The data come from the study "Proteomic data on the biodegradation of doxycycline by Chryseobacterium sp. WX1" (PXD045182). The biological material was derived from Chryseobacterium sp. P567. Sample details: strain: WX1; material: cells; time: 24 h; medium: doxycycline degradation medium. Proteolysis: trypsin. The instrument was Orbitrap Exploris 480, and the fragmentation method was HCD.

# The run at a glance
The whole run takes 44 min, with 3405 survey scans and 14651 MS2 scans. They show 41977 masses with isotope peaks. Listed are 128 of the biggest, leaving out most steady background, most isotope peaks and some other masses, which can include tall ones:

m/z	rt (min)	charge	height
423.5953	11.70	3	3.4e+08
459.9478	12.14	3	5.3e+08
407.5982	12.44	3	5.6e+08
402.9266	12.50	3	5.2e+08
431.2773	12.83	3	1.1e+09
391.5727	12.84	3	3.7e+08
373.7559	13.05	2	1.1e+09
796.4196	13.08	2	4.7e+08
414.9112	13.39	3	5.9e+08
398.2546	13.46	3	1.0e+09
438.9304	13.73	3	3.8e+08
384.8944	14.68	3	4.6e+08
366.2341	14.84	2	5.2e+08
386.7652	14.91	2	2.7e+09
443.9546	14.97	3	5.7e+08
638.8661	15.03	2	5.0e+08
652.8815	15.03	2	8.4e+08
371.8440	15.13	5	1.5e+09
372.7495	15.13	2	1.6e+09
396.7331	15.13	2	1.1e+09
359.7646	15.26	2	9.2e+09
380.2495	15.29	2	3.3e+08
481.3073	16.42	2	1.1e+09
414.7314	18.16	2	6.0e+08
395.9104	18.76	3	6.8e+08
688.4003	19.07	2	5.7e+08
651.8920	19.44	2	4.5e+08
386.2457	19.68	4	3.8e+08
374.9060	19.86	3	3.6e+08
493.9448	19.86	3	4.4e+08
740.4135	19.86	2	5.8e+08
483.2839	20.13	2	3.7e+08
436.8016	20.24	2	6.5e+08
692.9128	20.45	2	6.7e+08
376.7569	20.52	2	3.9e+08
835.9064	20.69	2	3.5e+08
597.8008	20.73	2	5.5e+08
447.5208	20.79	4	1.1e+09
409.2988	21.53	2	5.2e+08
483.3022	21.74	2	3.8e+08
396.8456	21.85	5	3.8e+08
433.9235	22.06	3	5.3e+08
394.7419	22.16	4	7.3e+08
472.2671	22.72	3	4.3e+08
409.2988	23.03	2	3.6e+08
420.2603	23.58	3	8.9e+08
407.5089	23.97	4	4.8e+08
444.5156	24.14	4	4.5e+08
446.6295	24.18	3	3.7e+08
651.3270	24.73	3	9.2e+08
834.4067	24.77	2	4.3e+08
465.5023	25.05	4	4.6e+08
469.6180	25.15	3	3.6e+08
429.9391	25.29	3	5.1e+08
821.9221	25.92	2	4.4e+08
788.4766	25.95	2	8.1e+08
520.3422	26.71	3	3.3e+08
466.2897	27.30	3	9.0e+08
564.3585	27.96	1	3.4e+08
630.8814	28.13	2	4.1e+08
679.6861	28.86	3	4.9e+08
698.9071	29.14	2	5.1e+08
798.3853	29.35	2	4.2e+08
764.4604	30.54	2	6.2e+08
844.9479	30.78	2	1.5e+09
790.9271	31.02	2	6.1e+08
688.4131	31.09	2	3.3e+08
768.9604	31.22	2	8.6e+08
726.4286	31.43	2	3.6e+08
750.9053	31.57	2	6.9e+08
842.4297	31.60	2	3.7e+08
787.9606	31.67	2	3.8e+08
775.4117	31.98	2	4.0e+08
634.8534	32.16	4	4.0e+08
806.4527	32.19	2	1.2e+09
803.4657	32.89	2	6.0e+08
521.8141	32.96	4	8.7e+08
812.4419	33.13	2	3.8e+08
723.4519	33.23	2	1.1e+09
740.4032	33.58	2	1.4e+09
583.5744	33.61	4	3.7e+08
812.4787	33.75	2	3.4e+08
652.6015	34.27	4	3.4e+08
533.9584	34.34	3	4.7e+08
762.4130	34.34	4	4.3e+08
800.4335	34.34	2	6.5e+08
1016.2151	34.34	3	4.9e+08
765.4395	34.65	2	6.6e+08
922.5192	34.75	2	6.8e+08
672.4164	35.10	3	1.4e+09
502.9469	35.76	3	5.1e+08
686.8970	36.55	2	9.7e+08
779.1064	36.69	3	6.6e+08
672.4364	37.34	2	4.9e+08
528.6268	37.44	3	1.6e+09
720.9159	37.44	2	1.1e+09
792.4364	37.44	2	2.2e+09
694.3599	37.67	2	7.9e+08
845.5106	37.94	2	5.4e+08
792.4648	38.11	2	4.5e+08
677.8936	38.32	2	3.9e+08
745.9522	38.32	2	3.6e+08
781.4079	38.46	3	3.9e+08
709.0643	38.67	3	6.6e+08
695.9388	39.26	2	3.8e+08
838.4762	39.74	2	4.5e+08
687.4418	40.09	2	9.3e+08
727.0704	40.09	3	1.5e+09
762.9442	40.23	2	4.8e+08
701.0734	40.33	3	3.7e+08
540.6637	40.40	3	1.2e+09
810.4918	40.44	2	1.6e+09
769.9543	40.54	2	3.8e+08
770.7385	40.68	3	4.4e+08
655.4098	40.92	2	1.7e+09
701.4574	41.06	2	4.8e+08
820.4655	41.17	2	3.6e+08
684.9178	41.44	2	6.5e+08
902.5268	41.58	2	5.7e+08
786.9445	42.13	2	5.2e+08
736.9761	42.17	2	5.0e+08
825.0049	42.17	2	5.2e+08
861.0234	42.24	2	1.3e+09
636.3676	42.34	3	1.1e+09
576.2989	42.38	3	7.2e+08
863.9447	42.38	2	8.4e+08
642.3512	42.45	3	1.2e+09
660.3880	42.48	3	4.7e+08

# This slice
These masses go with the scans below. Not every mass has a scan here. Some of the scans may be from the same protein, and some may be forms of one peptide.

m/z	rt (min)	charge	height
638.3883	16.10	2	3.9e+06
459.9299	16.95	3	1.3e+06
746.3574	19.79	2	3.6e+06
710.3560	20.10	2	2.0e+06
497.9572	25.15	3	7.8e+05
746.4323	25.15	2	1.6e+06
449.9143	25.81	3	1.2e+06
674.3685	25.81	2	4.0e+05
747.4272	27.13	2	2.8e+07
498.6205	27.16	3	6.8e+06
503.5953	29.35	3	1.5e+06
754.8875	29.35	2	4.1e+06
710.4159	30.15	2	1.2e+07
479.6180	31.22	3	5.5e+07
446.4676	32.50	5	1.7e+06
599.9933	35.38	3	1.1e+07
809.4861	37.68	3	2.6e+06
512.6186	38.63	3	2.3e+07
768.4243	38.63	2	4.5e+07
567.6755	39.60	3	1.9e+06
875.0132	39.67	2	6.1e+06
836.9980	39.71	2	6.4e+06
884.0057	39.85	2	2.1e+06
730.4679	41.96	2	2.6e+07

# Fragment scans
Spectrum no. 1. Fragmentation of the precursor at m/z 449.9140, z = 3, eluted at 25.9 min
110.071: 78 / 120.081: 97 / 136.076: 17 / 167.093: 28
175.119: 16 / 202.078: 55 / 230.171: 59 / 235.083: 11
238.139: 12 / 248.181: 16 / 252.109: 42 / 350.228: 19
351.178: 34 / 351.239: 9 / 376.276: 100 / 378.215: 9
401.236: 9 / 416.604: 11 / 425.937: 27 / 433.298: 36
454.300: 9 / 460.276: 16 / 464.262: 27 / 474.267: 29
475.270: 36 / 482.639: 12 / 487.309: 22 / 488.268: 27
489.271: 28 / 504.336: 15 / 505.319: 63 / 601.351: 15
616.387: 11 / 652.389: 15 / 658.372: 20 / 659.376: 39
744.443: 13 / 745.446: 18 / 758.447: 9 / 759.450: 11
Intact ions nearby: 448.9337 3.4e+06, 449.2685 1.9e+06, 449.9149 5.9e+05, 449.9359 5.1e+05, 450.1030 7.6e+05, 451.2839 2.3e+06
Marked peaks: 110.071: H immonium | 120.081: F immonium | 230.171: intact tag | 235.083: b2-NH3 | 252.109: b2 | 351.178: b3 | 376.276: y1 | 464.262: b4 | 487.309: y2-H2O | 505.319: y2 | 652.389: y3
Suggested sequence: NHVLMTFEK[+229.1629] (99%)
From: NADH:ubiquinone reductase (non-electrogenic) (EU348_06520, A0A411DKG1, Chryseobacterium indologenes)

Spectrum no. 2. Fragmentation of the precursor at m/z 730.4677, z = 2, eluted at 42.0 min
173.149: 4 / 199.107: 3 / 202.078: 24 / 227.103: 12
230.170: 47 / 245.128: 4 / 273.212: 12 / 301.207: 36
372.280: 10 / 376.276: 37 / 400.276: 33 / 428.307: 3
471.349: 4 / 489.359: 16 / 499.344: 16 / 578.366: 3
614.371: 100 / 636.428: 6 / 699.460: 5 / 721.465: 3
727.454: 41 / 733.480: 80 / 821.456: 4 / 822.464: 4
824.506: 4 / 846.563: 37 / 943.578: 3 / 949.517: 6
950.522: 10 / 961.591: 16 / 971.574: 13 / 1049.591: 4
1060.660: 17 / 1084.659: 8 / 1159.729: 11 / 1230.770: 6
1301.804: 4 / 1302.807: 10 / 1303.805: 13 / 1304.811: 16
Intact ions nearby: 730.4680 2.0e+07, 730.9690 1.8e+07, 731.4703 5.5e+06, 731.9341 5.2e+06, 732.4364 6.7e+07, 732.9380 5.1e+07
Marked peaks: 230.170: intact tag | 245.128: internal PF | 273.212: a1 | 301.207: b1 | 372.280: a2 | 376.276: y1 | 400.276: b2 | 471.349: a3 | 489.359: y2 | 499.344: b3 | 614.371: b4 | 636.428: y3 | 699.460: a5 | 721.465: p-H2O 2+ | 727.454: b5 | 733.480: y4 | 824.506: b6 | 846.563: y5 | 943.578: y6-H2O | 961.591: y6 | 971.574: b7 | 1060.660: y7 | 1084.659: b8 | 1159.729: y8
Suggested sequence: [+229.1629]-AVVDLPFIK[+229.1629] (99%)
From: NADH:ubiquinone reductase (non-electrogenic) (EU348_06520, A0A411DKG1, Chryseobacterium indologenes)

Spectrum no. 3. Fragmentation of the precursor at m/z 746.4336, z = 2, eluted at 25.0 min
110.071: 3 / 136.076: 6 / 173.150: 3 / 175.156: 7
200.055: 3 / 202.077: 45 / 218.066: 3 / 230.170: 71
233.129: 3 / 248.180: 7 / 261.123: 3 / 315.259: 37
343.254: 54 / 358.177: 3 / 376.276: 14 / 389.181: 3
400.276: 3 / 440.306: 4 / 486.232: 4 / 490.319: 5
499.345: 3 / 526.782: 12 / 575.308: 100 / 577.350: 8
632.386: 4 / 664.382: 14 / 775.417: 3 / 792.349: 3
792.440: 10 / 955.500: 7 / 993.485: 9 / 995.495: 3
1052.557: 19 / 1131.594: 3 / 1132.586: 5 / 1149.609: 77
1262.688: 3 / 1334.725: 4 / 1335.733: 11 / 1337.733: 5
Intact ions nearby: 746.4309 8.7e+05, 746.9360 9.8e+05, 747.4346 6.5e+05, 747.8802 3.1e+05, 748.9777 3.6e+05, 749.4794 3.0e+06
Marked peaks: 136.076: Y immonium | 230.170: intact tag | 233.129: internal PY-CO | 261.123: internal PY | 315.259: a1 | 343.254: b1 | 358.177: internal PPY | 376.276: y1 | 389.181: internal PYQ | 440.306: b2 | 486.232: internal PPYQ | 490.319: y2 | 526.782: y7 2+ | 575.308: y8 2+ | 577.350: y3 | 664.382: y4 | 775.417: y5-NH3 | 792.440: y5 | 955.500: y6 | 1052.557: y7 | 1131.594: y8-H2O | 1132.586: y8-NH3 | 1149.609: y8
Suggested sequence: [+229.1629]-LPPYQSSNK[+229.1629] (99%)
From: Xaa-Pro aminopeptidase (EU348_07815, A0A411DL34, Chryseobacterium indologenes)

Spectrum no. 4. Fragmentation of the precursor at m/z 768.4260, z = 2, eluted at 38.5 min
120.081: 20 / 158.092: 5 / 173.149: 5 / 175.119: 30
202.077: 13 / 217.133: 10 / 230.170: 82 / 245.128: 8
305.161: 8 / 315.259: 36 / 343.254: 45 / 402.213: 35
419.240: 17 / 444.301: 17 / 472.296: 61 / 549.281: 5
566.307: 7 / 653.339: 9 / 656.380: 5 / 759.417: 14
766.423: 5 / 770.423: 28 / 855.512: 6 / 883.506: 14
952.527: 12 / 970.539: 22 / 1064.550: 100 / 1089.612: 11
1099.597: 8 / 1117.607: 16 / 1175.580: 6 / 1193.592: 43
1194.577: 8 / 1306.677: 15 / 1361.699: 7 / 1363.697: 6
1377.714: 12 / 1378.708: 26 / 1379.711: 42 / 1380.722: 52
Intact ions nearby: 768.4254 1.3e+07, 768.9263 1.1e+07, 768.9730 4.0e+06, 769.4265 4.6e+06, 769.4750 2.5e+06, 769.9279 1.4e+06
Marked peaks: 120.081: F immonium | 158.092: y1-NH3 | 175.119: y1 | 217.133: internal FP-CO | 230.170: intact tag | 245.128: internal FP | 305.161: y2-NH3 | 315.259: a1 | 343.254: b1 | 402.213: y3-NH3 | 419.240: y3 | 444.301: a2 | 472.296: b2 | 549.281: y4-NH3 | 566.307: y4 | 653.339: y5 | 656.380: b4 | 759.417: p-H2O 2+ | 766.423: y6 | 770.423: b5 | 855.512: a6 | 883.506: b6 | 952.527: b7-H2O | 970.539: b7 | 1064.550: y9 | 1089.612: a8 | 1099.597: b8-H2O | 1117.607: b8 | 1175.580: y10-H2O | 1193.592: y10
Suggested sequence: [+229.1629]-IEPSNISFPFR (99%)
From: NADH:ubiquinone reductase (non-electrogenic) (EU348_06520, A0A411DKG1, Chryseobacterium indologenes)

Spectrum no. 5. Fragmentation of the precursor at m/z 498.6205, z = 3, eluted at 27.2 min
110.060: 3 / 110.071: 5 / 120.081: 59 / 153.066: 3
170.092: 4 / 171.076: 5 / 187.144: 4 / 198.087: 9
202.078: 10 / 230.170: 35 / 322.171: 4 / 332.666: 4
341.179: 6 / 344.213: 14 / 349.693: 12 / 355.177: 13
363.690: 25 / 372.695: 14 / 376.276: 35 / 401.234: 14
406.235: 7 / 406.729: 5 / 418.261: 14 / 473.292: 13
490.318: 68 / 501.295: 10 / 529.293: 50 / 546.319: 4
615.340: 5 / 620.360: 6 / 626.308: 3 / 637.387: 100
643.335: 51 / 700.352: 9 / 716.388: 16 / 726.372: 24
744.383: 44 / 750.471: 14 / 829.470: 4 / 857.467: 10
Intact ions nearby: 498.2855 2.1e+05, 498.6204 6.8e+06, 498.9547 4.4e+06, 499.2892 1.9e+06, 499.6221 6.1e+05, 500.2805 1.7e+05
Marked peaks: 120.081: F immonium | 230.170: intact tag | 344.213: b1 | 376.276: y1 | 401.234: b2 | 473.292: y2-NH3 | 490.318: y2 | 501.295: a3 | 529.293: b3 | 615.340: a4 | 620.360: y3-NH3 | 626.308: b4-NH3 | 637.387: y3 | 643.335: b4 | 716.388: a5 | 726.372: b5-H2O | 744.383: b5 | 750.471: y4 | 829.470: a6 | 857.467: b6
Suggested sequence: [+229.1629]-NGQNTLFNK[+229.1629] (99%)
From: Enoyl-CoA hydratase (EU348_13070, A0A411DNW8, Chryseobacterium indologenes)

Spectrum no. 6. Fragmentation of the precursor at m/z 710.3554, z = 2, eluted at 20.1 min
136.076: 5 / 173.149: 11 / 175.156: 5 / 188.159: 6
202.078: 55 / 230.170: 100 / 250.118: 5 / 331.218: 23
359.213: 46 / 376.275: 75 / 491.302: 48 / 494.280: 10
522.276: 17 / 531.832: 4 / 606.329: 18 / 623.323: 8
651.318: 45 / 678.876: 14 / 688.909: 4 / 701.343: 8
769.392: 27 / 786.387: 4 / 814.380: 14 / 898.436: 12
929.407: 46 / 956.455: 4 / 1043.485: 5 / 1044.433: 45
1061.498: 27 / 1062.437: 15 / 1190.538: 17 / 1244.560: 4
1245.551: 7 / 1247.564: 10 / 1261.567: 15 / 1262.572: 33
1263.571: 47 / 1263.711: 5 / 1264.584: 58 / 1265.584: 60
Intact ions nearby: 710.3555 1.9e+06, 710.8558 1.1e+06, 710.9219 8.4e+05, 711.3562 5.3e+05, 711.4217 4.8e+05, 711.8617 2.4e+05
Marked peaks: 136.076: Y immonium | 230.170: intact tag | 331.218: a1 | 359.213: b1 | 376.275: y1 | 491.302: y2 | 494.280: a2 | 522.276: b2 | 606.329: y3 | 623.323: a3 | 651.318: b3 | 701.343: p-H2O 2+ | 769.392: y4 | 786.387: a4 | 814.380: b4 | 898.436: y5 | 929.407: b5 | 1043.485: y6-H2O | 1044.433: b6 | 1061.498: y6
Suggested sequence: [+229.1629]-EYEYDDK[+229.1629] (99%)
From: NADH:ubiquinone reductase (non-electrogenic) (EU348_06520, A0A411DKG1, Chryseobacterium indologenes)

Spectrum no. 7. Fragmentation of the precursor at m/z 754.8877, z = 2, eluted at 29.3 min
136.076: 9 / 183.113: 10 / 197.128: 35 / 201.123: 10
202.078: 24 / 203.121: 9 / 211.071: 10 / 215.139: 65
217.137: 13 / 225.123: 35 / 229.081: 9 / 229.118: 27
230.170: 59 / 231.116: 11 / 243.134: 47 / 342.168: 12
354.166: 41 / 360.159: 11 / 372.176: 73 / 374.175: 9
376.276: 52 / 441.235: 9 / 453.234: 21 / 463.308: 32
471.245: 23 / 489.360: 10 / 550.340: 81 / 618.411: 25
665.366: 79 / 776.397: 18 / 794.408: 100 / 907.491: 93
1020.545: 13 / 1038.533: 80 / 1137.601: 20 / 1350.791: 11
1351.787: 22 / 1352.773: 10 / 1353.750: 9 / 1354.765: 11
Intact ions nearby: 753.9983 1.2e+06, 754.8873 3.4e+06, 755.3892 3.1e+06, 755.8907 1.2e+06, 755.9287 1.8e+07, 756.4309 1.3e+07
Marked peaks: 201.123: internal EV-CO | 203.121: internal VM-CO | 215.139: a2 | 225.123: b2-H2O | 229.118: internal EV | 230.170: intact tag | 231.116: internal VM | 243.134: b2 | 354.166: b3-H2O | 360.159: internal EVM | 372.176: b3 | 374.175: internal MLE | 376.276: y1 | 453.234: b4-H2O | 463.308: y2 | 471.245: b4 | 550.340: y3 | 665.366: y4 | 776.397: y5-H2O | 794.408: y5 | 907.491: y6 | 1038.533: y7 | 1137.601: y8
Suggested sequence: EIEVMLEDSSK[+229.1629] (99%)
From: Ribosome maturation factor RimP (rimP, A0A411DR22, Chryseobacterium indologenes)

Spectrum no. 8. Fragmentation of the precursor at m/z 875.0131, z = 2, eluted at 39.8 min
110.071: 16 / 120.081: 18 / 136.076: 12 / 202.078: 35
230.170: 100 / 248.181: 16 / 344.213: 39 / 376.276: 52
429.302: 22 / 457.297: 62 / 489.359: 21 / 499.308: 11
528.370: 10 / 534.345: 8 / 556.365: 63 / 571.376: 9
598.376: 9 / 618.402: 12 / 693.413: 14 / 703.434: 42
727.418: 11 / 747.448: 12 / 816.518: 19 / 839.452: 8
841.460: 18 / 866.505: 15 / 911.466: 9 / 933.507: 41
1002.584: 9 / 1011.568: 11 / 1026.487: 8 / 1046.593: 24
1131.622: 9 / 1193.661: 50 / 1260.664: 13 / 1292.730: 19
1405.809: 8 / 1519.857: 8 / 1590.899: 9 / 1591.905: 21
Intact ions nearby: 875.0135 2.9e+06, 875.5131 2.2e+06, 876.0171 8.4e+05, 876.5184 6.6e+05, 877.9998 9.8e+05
Marked peaks: 120.081: F immonium | 230.170: intact tag | 344.213: b1 | 376.276: y1 | 429.302: a2 | 457.297: b2 | 489.359: y2 | 528.370: a3 | 556.365: b3 | 618.402: y3 | 703.434: b4 | 747.448: y4 | 816.518: b5 | 866.505: p-NH3 2+ | 933.507: y6 | 1002.584: b7 | 1046.593: y7 | 1131.622: b8 | 1193.661: y8 | 1260.664: b9 | 1292.730: y9 | 1405.809: y10
Suggested sequence: [+229.1629]-NLVFLGEEEIK[+229.1629] (99%)
From: Histidine--tRNA ligase (EU348_15920, A0A411DQF3, Chryseobacterium indologenes)

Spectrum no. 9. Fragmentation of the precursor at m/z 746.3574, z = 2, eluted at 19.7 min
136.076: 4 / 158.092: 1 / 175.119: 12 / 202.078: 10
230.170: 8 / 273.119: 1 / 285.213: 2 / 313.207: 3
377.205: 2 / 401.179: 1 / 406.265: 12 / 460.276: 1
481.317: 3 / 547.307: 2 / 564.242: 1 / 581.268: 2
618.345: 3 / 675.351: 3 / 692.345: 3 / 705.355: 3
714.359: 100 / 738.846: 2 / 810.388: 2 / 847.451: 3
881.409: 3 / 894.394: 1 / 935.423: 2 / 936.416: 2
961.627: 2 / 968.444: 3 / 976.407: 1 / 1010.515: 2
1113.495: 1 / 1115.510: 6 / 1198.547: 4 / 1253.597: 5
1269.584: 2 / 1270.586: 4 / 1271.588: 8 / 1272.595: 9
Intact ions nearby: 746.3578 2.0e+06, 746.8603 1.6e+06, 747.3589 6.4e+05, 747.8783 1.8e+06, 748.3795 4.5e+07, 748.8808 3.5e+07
Marked peaks: 136.076: Y immonium | 158.092: y1-NH3 | 175.119: y1 | 230.170: intact tag | 273.119: y2-NH3 | 377.205: b1 | 401.179: y3-NH3 | 460.276: b2-CH4SO | 547.307: b3-CH4SO | 564.242: y4-NH3 | 581.268: y4 | 618.345: b4-CH4SO | 714.359: p-CH4SO 2+ | 847.451: b6-CH4SO | 881.409: y7 | 968.444: y8 | 1010.515: b7-CH4SO | 1115.510: y9 | 1253.597: b9-CH4SO
Suggested sequence: [+229.1629]-M[+15.9949]FSAQTYQDR (99%)
From: Xaa-Pro aminopeptidase (EU348_07815, A0A411DL34, Chryseobacterium indologenes)

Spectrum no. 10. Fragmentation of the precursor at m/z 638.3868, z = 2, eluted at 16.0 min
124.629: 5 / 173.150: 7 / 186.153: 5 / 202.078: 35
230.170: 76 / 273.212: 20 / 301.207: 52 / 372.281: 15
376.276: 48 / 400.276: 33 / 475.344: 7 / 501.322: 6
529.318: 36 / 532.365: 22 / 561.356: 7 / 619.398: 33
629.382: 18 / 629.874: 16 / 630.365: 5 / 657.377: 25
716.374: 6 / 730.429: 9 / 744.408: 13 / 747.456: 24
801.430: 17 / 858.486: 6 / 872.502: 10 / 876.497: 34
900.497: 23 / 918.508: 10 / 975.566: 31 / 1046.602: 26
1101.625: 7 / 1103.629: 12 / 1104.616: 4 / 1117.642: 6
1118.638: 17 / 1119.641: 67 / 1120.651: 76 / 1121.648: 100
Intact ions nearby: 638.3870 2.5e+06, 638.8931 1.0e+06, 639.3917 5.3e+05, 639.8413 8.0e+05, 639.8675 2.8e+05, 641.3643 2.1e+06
Marked peaks: 230.170: intact tag | 273.212: a1 | 301.207: b1 | 372.281: a2 | 376.276: y1 | 400.276: b2 | 475.344: y2 | 501.322: a3 | 529.318: b3 | 532.365: y3 | 619.398: y4 | 629.382: p-H2O 2+ | 629.874: p-NH3 2+ | 657.377: b4 | 730.429: y5-NH3 | 744.408: b5 | 747.456: y5 | 801.430: b6 | 858.486: y6-H2O | 872.502: a7 | 876.497: y6 | 900.497: b7 | 975.566: y7
Suggested sequence: [+229.1629]-AVEQSGVK[+229.1629] (99%)
From: NAD-dependent epimerase/dehydratase family protein (EU348_14745, A0A411DPS9, Chryseobacterium indologenes)

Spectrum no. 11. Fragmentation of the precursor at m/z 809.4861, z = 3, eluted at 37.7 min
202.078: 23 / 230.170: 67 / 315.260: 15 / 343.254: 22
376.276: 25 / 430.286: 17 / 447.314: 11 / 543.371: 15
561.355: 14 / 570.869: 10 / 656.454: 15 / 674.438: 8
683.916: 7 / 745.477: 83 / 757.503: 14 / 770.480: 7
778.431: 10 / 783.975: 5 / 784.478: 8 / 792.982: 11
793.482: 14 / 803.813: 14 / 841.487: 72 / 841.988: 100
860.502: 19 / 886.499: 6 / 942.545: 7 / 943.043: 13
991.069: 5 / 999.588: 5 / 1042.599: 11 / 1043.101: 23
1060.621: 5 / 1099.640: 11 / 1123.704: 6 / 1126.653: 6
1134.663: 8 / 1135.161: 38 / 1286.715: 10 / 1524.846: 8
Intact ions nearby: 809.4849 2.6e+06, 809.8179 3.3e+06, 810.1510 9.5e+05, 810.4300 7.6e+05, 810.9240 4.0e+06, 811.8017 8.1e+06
Marked peaks: 230.170: intact tag | 315.260: a1 | 343.254: b1 | 376.276: y1 | 430.286: b2 | 447.314: y2 | 543.371: b3 | 561.355: y3 | 570.869: b8 2+ | 656.454: b4 | 674.438: y4 | 683.916: b10 2+ | 745.477: y5 | 757.503: b5 | 783.975: b12 2+ | 784.478: b12 2+ isotope | 803.813: p-NH3 3+ | 841.487: b13 2+ | 841.988: b13 2+ isotope | 860.502: y6 | 942.545: y15 2+ | 943.043: y15 2+ isotope | 1042.599: y17 2+ | 1043.101: y17 2+ isotope | 1060.621: y8 | 1123.704: b8-NH3 | 1286.715: y10
Suggested sequence: [+229.1629]-LSIITINRPESLN[+0.9840]ALNAK[+229.1629] (50%); [+229.1629]-ISIITINRPESLN[+0.9840]ALNAK[+229.1629] (50%)
From: Enoyl-CoA hydratase (EU348_13070, A0A411DNW8, Chryseobacterium indologenes)

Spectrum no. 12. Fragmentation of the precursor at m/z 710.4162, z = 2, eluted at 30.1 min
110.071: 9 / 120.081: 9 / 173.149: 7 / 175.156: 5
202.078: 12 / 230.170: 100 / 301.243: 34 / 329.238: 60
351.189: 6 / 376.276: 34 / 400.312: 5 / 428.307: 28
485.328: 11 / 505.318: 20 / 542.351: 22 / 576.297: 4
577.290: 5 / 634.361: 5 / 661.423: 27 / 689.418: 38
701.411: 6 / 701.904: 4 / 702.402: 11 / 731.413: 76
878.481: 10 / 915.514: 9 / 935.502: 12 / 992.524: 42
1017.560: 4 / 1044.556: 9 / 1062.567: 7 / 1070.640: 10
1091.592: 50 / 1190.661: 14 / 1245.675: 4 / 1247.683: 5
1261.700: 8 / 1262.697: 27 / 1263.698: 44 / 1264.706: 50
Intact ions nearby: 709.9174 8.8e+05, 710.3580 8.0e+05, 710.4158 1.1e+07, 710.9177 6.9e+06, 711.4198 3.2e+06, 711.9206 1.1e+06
Marked peaks: 120.081: F immonium | 230.170: intact tag | 301.243: a1 | 329.238: b1 | 376.276: y1 | 400.312: a2 | 428.307: b2 | 485.328: b3 | 505.318: y2 | 542.351: b4 | 634.361: y3 | 661.423: a5 | 689.418: b5 | 701.411: p-H2O 2+ | 701.904: p-NH3 2+ | 731.413: y4 | 878.481: y5 | 915.514: b7 | 935.502: y6 | 992.524: y7 | 1044.556: b8 | 1091.592: y8
Suggested sequence: [+229.1629]-VVGGFPEEK[+229.1629] (99%)
From: NADH:ubiquinone reductase (non-electrogenic) (EU348_06520, A0A411DKG1, Chryseobacterium indologenes)

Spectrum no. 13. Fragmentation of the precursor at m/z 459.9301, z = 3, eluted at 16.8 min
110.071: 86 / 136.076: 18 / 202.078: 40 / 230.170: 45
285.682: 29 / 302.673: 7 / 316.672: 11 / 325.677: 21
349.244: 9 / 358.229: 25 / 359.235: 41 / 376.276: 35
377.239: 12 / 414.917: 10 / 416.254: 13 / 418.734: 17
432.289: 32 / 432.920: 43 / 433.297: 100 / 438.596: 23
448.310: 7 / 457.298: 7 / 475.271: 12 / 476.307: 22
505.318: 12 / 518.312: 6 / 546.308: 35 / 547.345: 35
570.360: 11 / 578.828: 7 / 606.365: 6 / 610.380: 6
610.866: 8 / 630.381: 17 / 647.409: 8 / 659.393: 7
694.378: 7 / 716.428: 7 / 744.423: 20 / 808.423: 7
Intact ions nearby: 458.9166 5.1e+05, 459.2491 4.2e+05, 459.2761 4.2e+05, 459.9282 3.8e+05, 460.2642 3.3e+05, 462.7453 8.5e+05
Marked peaks: 110.071: H immonium | 230.170: intact tag | 285.682: y3 2+ | 349.244: a1 | 376.276: y1 | 377.239: b1 | 433.297: y2 | 438.596: p-CH4SO 3+ | 448.310: a2 | 476.307: b2 | 547.345: b3 | 570.360: y3 | 630.381: b4-CH4SO | 694.378: b4 | 744.423: b5-CH4SO | 808.423: b5
Suggested sequence: [+229.1629]-FVAM[+15.9949]NHGK[+229.1629] (99%)
From: Histidine--tRNA ligase (EU348_15920, A0A411DQF3, Chryseobacterium indologenes)

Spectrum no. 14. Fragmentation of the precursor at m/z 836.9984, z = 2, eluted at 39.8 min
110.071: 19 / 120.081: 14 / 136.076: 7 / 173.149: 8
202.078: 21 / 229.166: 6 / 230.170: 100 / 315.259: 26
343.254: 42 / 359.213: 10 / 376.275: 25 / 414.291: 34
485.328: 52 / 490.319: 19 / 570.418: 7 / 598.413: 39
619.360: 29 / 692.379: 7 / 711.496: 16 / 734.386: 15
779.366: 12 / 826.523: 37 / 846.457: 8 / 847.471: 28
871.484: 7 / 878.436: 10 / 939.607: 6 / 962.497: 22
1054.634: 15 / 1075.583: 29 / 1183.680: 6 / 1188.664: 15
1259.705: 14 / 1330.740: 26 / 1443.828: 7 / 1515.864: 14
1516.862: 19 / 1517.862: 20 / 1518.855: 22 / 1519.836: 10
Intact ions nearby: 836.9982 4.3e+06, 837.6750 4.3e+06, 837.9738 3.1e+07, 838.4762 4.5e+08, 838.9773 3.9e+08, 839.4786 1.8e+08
Marked peaks: 230.170: intact tag | 315.259: a1 | 343.254: b1 | 376.275: y1 | 414.291: b2 | 485.328: b3 | 490.319: y2 | 570.418: a4 | 598.413: b4 | 619.360: y3 | 711.496: b5 | 734.386: y4 | 826.523: b6 | 847.471: y5 | 939.607: b7 | 962.497: y6 | 1054.634: b8 | 1075.583: y7 | 1183.680: b9 | 1188.664: y8 | 1259.705: y9 | 1330.740: y10
Suggested sequence: [+229.1629]-IAAIIDIDENK[+229.1629] (99%)
From: Xaa-Pro aminopeptidase (EU348_07815, A0A411DL34, Chryseobacterium indologenes)

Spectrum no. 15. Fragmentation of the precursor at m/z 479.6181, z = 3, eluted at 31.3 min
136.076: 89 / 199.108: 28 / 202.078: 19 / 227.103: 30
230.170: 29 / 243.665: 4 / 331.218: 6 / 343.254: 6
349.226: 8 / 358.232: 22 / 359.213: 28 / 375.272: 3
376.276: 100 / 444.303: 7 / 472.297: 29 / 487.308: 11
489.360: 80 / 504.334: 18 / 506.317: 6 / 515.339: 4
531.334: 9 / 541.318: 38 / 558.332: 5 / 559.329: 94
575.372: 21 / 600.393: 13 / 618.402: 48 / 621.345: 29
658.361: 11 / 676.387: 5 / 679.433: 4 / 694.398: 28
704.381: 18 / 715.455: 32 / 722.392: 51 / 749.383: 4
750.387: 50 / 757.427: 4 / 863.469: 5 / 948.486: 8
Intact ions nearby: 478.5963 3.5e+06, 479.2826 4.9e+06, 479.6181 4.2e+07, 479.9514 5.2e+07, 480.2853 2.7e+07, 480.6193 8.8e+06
Marked peaks: 136.076: Y immonium | 199.108: internal PE-CO | 227.103: internal PE | 230.170: intact tag | 331.218: a1 | 349.226: y4-H2O 2+ | 358.232: y4 2+ | 359.213: b1 | 376.276: y1 | 444.303: a2 | 472.297: b2 | 489.360: y2 | 531.334: a3 | 541.318: b3-H2O | 559.329: b3 | 600.393: y3-H2O | 618.402: y3 | 694.398: a4 | 704.381: b4-H2O | 715.455: y4 | 722.392: b4 | 948.486: b6
Suggested sequence: [+229.1629]-EISYPEIK[+229.1629] (98%)
From: Ribosome maturation factor RimP (rimP, A0A411DR22, Chryseobacterium indologenes)

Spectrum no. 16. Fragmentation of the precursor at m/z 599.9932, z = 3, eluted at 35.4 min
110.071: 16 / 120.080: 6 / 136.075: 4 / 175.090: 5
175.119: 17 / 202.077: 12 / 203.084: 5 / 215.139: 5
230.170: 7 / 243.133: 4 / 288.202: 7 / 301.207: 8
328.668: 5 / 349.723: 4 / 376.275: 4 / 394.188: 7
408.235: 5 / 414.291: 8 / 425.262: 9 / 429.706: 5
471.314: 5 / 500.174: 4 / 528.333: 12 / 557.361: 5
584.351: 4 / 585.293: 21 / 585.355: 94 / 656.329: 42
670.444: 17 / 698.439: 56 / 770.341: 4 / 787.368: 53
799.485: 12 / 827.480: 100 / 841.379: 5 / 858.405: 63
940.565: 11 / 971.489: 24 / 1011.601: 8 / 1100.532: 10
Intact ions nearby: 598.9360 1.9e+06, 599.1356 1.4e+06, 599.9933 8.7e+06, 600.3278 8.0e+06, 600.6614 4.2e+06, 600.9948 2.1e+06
Marked peaks: 110.071: H immonium | 175.090: internal AM-CO | 175.119: y1 | 203.084: internal AM | 215.139: internal LE-CO | 230.170: intact tag | 243.133: internal LE | 288.202: y2 | 301.207: b1 | 328.668: y5 2+ | 394.188: y6 2+ | 408.235: y3-NH3 | 414.291: b2 | 425.262: y3 | 429.706: y7 2+ | 471.314: b3 | 500.174: internal MAC[+57.0215]H | 528.333: b4 | 557.361: a5 | 585.293: y4 | 585.355: b5 | 656.329: y5 | 670.444: a6 | 698.439: b6 | 770.341: y6-NH3 | 787.368: y6 | 799.485: a7 | 827.480: b7 | 841.379: y7-NH3 | 858.405: y7 | 940.565: b8 | 971.489: y8 | 1011.601: b9 | 1100.532: y9
Suggested sequence: [+229.1629]-ALGGGLELAMAC[+57.0215]HIR (99%)
From: Enoyl-CoA hydratase (EU348_13070, A0A411DNW8, Chryseobacterium indologenes)

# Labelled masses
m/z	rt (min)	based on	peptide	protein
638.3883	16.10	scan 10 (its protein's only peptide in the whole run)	[+229.1629]-AVEQSGVK[+229.1629]	NAD-dependent epimerase/dehydratase family protein (A0A411DPS9) (rests on one peptide)
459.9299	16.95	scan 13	[+229.1629]-FVAM[+15.9949]NHGK[+229.1629]	Histidine--tRNA ligase (A0A411DQF3)
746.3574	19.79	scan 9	[+229.1629]-M[+15.9949]FSAQTYQDR	Xaa-Pro aminopeptidase (A0A411DL34)
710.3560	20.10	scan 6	[+229.1629]-EYEYDDK[+229.1629]	NADH:ubiquinone reductase (non-electrogenic) (A0A411DKG1)
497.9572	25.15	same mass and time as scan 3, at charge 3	[+229.1629]-LPPYQSSNK[+229.1629]	Xaa-Pro aminopeptidase (A0A411DL34)
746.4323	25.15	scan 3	[+229.1629]-LPPYQSSNK[+229.1629]	Xaa-Pro aminopeptidase (A0A411DL34)
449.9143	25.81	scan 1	NHVLMTFEK[+229.1629]	NADH:ubiquinone reductase (non-electrogenic) (A0A411DKG1)
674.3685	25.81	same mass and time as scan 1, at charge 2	NHVLMTFEK[+229.1629]	NADH:ubiquinone reductase (non-electrogenic) (A0A411DKG1)
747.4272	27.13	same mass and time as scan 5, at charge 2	[+229.1629]-NGQNTLFNK[+229.1629]	Enoyl-CoA hydratase (A0A411DNW8)
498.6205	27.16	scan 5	[+229.1629]-NGQNTLFNK[+229.1629]	Enoyl-CoA hydratase (A0A411DNW8)
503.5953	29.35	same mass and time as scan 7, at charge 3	EIEVMLEDSSK[+229.1629]	rimP
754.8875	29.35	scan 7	EIEVMLEDSSK[+229.1629]	rimP
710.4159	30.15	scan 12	[+229.1629]-VVGGFPEEK[+229.1629]	NADH:ubiquinone reductase (non-electrogenic) (A0A411DKG1)
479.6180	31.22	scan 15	[+229.1629]-EISYPEIK[+229.1629]	rimP
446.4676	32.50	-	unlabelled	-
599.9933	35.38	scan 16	[+229.1629]-ALGGGLELAMAC[+57.0215]HIR	Enoyl-CoA hydratase (A0A411DNW8)
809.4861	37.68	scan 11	[+229.1629]-LSIITINRPESLN[+0.9840]ALNAK[+229.1629] (I or L uncertain)	Enoyl-CoA hydratase (A0A411DNW8)
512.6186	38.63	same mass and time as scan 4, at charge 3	[+229.1629]-IEPSNISFPFR	NADH:ubiquinone reductase (non-electrogenic) (A0A411DKG1)
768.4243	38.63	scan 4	[+229.1629]-IEPSNISFPFR	NADH:ubiquinone reductase (non-electrogenic) (A0A411DKG1)
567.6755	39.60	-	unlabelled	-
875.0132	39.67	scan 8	[+229.1629]-NLVFLGEEEIK[+229.1629]	Histidine--tRNA ligase (A0A411DQF3)
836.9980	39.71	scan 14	[+229.1629]-IAAIIDIDENK[+229.1629]	Xaa-Pro aminopeptidase (A0A411DL34)
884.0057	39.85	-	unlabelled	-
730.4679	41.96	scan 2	[+229.1629]-AVVDLPFIK[+229.1629]	NADH:ubiquinone reductase (non-electrogenic) (A0A411DKG1)

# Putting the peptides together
- Scans 1, 2, 4, 6 and 12: 5 peptides of NADH:ubiquinone reductase (non-electrogenic) (EU348_06520, A0A411DKG1, Chryseobacterium indologenes). These scans cover residues 53-63, 135-143, 265-273, 339-345 and 356-364 of its 420 residues.
- Scans 3, 9 and 14: 3 peptides of Xaa-Pro aminopeptidase (EU348_07815, A0A411DL34, Chryseobacterium indologenes). These scans cover residues 1-10, 59-69 and 126-134 of its 464 residues.
- Scans 5, 11 and 16: 3 peptides of Enoyl-CoA hydratase (EU348_13070, A0A411DNW8, Chryseobacterium indologenes). These scans cover residues 14-31, 85-93 and 109-123 of its 255 residues.
- Scans 7 and 15: 2 peptides of Ribosome maturation factor RimP (rimP, A0A411DR22, Chryseobacterium indologenes). These scans cover residues 93-103 and 140-147 of its 155 residues.
- Scans 8 and 13: 2 peptides of Histidine--tRNA ligase (EU348_15920, A0A411DQF3, Chryseobacterium indologenes). These scans cover residues 114-121 and 376-386 of its 411 residues.